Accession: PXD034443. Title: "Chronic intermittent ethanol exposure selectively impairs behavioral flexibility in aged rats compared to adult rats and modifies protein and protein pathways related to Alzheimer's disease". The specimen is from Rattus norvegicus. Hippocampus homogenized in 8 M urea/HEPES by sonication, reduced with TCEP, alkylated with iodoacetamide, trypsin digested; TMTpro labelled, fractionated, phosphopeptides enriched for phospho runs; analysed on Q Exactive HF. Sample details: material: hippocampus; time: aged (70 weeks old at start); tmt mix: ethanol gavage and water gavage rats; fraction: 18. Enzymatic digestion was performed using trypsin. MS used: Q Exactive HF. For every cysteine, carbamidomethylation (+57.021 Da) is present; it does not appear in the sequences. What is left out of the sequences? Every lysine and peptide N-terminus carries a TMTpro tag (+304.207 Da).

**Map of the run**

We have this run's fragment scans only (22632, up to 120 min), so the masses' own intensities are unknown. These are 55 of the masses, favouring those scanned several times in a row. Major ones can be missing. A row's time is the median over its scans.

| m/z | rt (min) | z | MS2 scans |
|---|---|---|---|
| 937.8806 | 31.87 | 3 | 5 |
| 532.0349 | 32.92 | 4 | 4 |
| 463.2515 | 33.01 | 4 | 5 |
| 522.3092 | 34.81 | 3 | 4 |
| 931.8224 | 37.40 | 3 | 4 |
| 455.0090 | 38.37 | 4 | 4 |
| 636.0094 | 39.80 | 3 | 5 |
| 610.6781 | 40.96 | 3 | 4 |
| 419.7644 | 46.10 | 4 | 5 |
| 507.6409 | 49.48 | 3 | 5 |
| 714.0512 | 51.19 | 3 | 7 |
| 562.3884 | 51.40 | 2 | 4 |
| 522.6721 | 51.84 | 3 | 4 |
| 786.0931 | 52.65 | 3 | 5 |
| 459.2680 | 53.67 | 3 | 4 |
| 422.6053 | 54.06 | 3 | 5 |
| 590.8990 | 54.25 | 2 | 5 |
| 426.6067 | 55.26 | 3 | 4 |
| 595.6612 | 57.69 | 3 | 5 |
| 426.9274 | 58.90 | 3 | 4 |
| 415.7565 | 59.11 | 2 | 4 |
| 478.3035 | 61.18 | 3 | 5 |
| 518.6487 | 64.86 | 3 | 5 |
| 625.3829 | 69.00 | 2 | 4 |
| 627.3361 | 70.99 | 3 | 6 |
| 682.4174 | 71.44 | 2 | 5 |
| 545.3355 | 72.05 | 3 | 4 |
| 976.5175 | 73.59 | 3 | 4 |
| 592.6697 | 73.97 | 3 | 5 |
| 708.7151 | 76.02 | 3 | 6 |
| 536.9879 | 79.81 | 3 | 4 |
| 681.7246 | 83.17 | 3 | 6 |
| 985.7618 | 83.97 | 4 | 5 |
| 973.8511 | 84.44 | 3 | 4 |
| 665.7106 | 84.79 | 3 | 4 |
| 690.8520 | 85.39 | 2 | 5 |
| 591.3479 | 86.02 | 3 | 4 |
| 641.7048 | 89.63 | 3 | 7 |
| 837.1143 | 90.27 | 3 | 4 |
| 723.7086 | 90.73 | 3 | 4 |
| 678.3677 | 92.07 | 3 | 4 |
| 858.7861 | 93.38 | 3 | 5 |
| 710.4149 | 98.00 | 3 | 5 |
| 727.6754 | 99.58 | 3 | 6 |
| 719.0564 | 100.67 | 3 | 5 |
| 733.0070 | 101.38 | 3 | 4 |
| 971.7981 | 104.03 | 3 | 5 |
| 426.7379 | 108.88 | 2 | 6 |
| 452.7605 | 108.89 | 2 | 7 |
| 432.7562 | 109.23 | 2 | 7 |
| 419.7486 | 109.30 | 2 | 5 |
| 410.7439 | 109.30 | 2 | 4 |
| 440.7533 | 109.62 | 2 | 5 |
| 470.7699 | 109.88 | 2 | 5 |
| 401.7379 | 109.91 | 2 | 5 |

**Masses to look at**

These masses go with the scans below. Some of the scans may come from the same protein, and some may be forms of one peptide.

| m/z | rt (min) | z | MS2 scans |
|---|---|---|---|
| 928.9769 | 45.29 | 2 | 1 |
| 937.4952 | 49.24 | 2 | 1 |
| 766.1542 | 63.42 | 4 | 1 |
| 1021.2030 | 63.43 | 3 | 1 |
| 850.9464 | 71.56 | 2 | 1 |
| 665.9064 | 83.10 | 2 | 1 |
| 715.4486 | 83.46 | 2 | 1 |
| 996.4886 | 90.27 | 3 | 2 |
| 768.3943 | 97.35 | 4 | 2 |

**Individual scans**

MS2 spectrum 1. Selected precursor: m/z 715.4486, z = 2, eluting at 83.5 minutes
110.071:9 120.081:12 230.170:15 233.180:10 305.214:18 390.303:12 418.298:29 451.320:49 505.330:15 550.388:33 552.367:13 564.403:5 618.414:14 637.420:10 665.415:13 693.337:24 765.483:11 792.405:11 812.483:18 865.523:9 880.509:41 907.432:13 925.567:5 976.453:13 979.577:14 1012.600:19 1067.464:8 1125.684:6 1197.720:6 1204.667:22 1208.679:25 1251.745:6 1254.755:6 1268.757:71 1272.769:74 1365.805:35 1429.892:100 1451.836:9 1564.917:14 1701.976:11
Proposed peptide: LSIFDVK - 99%
Fragment annotation:
mz,ion
451.320,y1 +K
550.388,y2 +V
665.415,y3 +D
812.483,y4 +F
925.567,y5 +I
1012.600,y6 +S
418.298,b1 +L
505.330,b2 +S
618.414,b3 +I
765.483,b4 +F
880.509,b5 +D
979.577,b6 +V
390.303,a1
1429.892,parent
120.081,imm F
305.214,cleaved tag

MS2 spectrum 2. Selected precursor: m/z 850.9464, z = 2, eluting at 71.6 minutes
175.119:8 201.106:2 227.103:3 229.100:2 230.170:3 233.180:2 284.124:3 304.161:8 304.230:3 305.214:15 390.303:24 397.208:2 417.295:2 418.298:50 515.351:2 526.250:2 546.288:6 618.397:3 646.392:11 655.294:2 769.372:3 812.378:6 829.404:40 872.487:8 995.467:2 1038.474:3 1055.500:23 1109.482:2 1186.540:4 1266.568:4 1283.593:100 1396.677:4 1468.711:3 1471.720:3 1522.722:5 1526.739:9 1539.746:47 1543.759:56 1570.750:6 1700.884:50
Proposed peptide: LPMPEPGELEER - 99%
Fragment annotation:
mz,ion
175.119,y1 +R
304.161,y2 +E
546.288,y4 +LE
829.404,y7 +PGE
1055.500,y9 +PE
1186.540,y10 +M
1283.593,y11 +P
418.298,b1 +L
515.351,b2 +P
646.392,b3 +M
872.487,b5 +PE
812.378,y7-NH3
1038.474,y9-NH3
1266.568,y11-NH3
390.303,a1
618.397,a3
1700.884,parent
201.106,internal-PM-CO
227.103,internal-PE
229.100,internal-PM
284.124,internal-EPG
397.208,internal-PGEL
526.250,internal-PGELE
655.294,internal-PGELEE
305.214,cleaved tag

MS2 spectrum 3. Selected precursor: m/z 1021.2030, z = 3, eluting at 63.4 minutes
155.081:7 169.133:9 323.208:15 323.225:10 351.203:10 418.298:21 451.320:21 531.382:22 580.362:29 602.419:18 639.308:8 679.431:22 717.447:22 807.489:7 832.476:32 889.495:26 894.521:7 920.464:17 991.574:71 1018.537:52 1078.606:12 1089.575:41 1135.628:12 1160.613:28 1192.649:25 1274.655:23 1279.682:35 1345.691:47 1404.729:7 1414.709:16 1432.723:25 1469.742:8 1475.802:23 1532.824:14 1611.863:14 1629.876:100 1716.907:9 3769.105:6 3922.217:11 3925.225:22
Proposed peptide: IIADDGEAANASPGPVSGGSPSQVEK - 99%
Fragment annotation:
mz,ion
451.320,y1 +K
580.362,y2 +E
679.431,y3 +V
807.489,y4 +Q
894.521,y5 +S
991.574,y6 +P
1078.606,y7 +S
1135.628,y8 +G
1192.649,y9 +G
1279.682,y10 +S
1475.802,y12 +PV
1532.824,y13 +G
1629.876,y14 +P
1716.907,y15 +S
418.298,b1 +I
531.382,b2 +I
602.419,b3 +A
717.447,b4 +D
832.476,b5 +D
889.495,b6 +G
1018.537,b7 +E
1089.575,b8 +A
1160.613,b9 +A
1274.655,b10 +N
1345.691,b11 +A
1432.723,b12 +S
1611.863,y14-H2O
1414.709,b12-H2O
1404.729,a12
155.081,internal-PG
351.203,internal-PGPV

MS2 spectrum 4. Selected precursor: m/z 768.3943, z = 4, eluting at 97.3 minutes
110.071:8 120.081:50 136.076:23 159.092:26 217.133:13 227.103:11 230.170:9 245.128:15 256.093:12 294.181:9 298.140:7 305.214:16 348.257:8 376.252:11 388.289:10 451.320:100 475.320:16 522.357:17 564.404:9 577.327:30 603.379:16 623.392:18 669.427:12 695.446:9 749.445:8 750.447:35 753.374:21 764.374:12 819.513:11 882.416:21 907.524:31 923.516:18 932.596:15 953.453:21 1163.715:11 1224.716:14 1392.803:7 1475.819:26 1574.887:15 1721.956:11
Proposed peptide: AFDDEAPEPEAAPSLWEIEFAK - 90%
Fragment annotation:
mz,ion
451.320,y1 +K
522.357,y2 +A
669.427,y3 +F
376.252,b1 +A
753.374,b4 +FDD
882.416,b5 +E
953.453,b6 +A
348.257,a1
298.140,internal-EAP
120.081,imm F
159.092,imm W
305.214,cleaved tag

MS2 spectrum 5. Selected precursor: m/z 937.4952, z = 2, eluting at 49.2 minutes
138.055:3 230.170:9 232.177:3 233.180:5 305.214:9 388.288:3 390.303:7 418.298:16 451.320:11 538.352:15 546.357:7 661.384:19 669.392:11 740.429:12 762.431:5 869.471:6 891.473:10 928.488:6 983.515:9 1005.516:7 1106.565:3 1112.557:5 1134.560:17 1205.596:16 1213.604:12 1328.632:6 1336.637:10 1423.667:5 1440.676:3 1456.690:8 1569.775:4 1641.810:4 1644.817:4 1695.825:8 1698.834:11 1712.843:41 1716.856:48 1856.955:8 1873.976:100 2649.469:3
Proposed peptide: LQDTENEAMSK - 99%
Fragment annotation:
mz,ion
451.320,y1 +K
538.352,y2 +S
669.392,y3 +M
740.429,y4 +A
869.471,y5 +E
983.515,y6 +N
1112.557,y7 +E
1213.604,y8 +T
1328.632,y9 +D
1456.690,y10 +Q
418.298,b1 +L
546.357,b2 +Q
661.384,b3 +D
762.431,b4 +T
891.473,b5 +E
1005.516,b6 +N
1134.560,b7 +E
1205.596,b8 +A
1336.637,b9 +M
1423.667,b10 +S
390.303,a1
1106.565,a7
928.488,parent-H2O++
1873.976,parent
305.214,cleaved tag

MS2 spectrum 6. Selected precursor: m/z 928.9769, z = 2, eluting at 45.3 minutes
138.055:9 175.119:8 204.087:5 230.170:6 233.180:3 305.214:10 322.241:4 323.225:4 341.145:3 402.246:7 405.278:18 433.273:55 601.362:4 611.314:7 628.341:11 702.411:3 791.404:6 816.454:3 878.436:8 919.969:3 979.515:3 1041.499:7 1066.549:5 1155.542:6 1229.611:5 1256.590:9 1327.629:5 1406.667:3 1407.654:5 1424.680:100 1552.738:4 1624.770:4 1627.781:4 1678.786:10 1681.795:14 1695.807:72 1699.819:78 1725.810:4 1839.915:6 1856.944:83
Proposed peptide: QPATNYSYPENIR - 99%
Fragment annotation:
mz,ion
175.119,y1 +R
402.246,y3 +NI
628.341,y5 +PE
791.404,y6 +Y
878.436,y7 +S
1041.499,y8 +Y
1155.542,y9 +N
1256.590,y10 +T
1327.629,y11 +A
1424.680,y12 +P
433.273,b1 +Q
601.362,b3 +PA
702.411,b4 +T
816.454,b5 +N
979.515,b6 +Y
1066.549,b7 +S
1229.611,b8 +Y
611.314,y5-NH3
1406.667,y12-H2O
1407.654,y12-NH3
405.278,a1
919.969,parent-H2O++
1856.944,parent
341.145,internal-PEN
305.214,cleaved tag

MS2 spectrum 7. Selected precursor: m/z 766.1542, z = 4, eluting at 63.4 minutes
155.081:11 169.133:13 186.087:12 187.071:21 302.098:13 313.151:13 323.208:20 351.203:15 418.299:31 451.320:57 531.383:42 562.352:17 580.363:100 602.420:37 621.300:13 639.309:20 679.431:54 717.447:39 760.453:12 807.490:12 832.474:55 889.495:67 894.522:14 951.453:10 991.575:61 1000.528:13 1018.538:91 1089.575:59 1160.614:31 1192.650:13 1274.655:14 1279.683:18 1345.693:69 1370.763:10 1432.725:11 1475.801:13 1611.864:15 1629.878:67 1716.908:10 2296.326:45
Same neutral mass as scan 3, in a different charge state and at about the same time. The peaks in common include scan 3's y4, y5, y6, y9, y10, y12, y14 and y15.
Proposed peptide: IIADDGEAANASPGPVSGGSPSQVEK - 99%
Fragment annotation:
mz,ion
451.320,y1 +K
580.363,y2 +E
679.431,y3 +V
807.490,y4 +Q
894.522,y5 +S
991.575,y6 +P
1192.650,y9 +GGS
1279.683,y10 +S
1475.801,y12 +PV
1629.878,y14 +PG
1716.908,y15 +S
418.299,b1 +I
531.383,b2 +I
602.420,b3 +A
717.447,b4 +D
832.474,b5 +D
889.495,b6 +G
1018.538,b7 +E
1089.575,b8 +A
1160.614,b9 +A
1274.655,b10 +N
1345.693,b11 +A
1432.725,b12 +S
562.352,y2-H2O
1611.864,y14-H2O
1000.528,b7-H2O
155.081,internal-PG
186.087,internal-AN
187.071,internal-AD
302.098,internal-ADD
313.151,internal-PSQ
351.203,internal-PGPV

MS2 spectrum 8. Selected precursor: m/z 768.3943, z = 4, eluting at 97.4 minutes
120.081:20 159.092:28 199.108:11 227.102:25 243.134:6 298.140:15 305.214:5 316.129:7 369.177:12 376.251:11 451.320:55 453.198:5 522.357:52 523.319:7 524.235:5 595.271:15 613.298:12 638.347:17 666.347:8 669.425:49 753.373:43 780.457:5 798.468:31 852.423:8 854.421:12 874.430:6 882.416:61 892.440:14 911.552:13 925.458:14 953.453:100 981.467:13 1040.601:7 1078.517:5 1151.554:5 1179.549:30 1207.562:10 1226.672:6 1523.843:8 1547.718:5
The same precursor as scan 4 and at about the same time. Recurring here: that scan's b1, b4, b5, b6, y1, y2 and y3.
Proposed peptide: AFDDEAPEPEAAPSLWEIEFAK - 99%
Fragment annotation:
mz,ion
451.320,y1 +K
522.357,y2 +A
669.425,y3 +F
798.468,y4 +E
911.552,y5 +I
1040.601,y6 +E
1226.672,y7 +W
1523.843,y10 +PSL
376.251,b1 +A
523.319,b2 +F
638.347,b3 +D
753.373,b4 +D
882.416,b5 +E
953.453,b6 +A
1179.549,b8 +PE
1547.718,b12
780.457,y4-H2O
854.421,a5
925.458,a6
1151.554,a8
199.108,internal-PE-CO
227.102,internal-PE
243.134,internal-EI
298.140,internal-EAP
316.129,internal-WE
369.177,internal-PEAA
453.198,internal-PEPE
524.235,internal-PEPEA
595.271,internal-PEPEAA
613.298,internal-PSLWE
120.081,imm F
159.092,imm W
305.214,cleaved tag

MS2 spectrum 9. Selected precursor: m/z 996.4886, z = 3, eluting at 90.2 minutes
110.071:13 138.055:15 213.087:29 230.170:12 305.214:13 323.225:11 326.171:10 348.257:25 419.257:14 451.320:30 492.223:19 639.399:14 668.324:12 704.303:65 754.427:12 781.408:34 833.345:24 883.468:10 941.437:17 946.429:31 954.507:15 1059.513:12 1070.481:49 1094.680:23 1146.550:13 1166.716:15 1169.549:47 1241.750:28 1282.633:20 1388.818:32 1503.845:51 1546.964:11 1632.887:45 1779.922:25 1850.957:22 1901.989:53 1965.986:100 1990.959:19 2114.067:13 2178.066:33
Proposed peptide: M[Oxidation]SEICEVLVYSSWEAEDSTK - 99%
Fragment annotation:
mz,ion
451.320,y1 +K
639.399,y3 +ST
754.427,y4 +D
883.468,y5 +E
954.507,y6 +A
668.324,b3 +M[Oxidation]SE
781.408,b4 +I
941.437,b5 +C
1070.481,b6 +E
1169.549,b7 +V
1282.633,b8 +L
305.214,cleaved tag

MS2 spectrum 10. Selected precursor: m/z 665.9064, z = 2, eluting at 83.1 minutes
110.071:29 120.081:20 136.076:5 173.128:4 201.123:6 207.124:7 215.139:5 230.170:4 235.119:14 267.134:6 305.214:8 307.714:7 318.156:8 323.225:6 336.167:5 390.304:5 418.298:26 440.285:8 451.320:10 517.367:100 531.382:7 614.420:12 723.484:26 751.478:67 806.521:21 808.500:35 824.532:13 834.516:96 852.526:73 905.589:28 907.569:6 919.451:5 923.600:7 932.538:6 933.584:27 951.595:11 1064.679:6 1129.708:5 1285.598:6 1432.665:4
Proposed peptide: LVPHTVLTF - 99%
Fragment annotation:
mz,ion
267.134,y2 +TF
418.298,b1 +L
517.367,b2 +V
614.420,b3 +P
751.478,b4 +H
852.526,b5 +T
951.595,b6 +V
1064.679,b7 +L
834.516,b5-H2O
933.584,b6-H2O
390.304,a1
723.484,a4
824.532,a5
923.600,a6
173.128,internal-TV-CO
201.123,internal-TV
207.124,internal-PH-CO
215.139,internal-LT
235.119,internal-PH
318.156,internal-PHT-H2O
336.167,internal-PHT
110.071,imm H
120.081,imm F
305.214,cleaved tag

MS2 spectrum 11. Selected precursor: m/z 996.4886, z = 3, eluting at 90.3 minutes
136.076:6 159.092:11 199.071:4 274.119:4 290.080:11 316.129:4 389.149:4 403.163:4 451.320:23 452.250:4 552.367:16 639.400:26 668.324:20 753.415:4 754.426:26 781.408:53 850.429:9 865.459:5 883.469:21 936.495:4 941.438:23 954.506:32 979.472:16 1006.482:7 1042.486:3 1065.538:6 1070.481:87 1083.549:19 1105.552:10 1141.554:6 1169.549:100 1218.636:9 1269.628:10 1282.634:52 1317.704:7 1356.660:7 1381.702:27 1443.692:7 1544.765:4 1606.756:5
The same precursor as scan 9 and at about the same time. Shared peaks include that scan's b6, b7, b8, y1, y3, y4, y5 and y6.
Proposed peptide: M[Oxidation]SEICEVLVYSSWEAEDSTK - 99%
Fragment annotation:
mz,ion
451.320,y1 +K
552.367,y2 +T
639.400,y3 +S
754.426,y4 +D
883.469,y5 +E
954.506,y6 +A
1083.549,y7 +E
1269.628,y8 +W
1356.660,y9 +S
1443.692,y10 +S
1606.756,y11 +Y
452.250,b1 +M[Oxidation]
668.324,b3 +SE
781.408,b4 +I
941.438,b5 +C
1070.481,b6 +E
1169.549,b7 +V
1282.634,b8 +L
1381.702,b9 +V
1544.765,b10 +Y
865.459,y5-H2O
936.495,y6-H2O
1065.538,y7-H2O
1006.482,b6-CH4SO
1105.552,b7-CH4SO
1218.636,b8-CH4SO
1317.704,b9-CH4SO
753.415,a4
1042.486,a6
1141.554,a7
274.119,internal-SW
290.080,internal-CE
316.129,internal-WE
389.149,internal-CEV
403.163,internal-EIC
136.076,imm Y
159.092,imm W

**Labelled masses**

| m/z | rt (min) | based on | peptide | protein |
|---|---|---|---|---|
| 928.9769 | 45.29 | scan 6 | QPATNYSYPENIR | Sphkap |
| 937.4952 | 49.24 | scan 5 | LQDTENEAMSK | Fmnl2 |
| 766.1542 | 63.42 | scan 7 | IIADDGEAANASPGPVSGGSPSQVEK | Sphkap |
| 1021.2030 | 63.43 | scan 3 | IIADDGEAANASPGPVSGGSPSQVEK | Sphkap |
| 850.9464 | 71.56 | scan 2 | LPMPEPGELEER | Fmnl2 |
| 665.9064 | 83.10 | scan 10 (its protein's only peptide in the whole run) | LVPHTVLTF | Slc25a10 (rests on one peptide) |
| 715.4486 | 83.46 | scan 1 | LSIFDVK | Mrps31 |
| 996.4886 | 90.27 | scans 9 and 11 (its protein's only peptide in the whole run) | M[Oxidation]SEICEVLVYSSWEAEDSTK | Ndufa10 (rests on one peptide) |
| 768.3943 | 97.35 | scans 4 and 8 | AFDDEAPEPEAAPSLWEIEFAK | Mrps31 |

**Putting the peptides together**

- Scans 1, 4 and 8: 2 peptides of Small ribosomal subunit protein mS31 (Mrps31, B0BN56). These scans cover residues 247-275 of its 387 residues.
- Scans 2 and 5: 2 peptides of Formin-like 2 (Fmnl2, A0ABK0LBX3). These scans cover residues 23-34 and 409-419 of its 1098 residues.
- Scans 3, 6 and 7: 2 peptides of A-kinase anchor protein SPHKAP (Sphkap, P0C6C0). These scans cover residues 315-327 and 1304-1329 of its 1683 residues.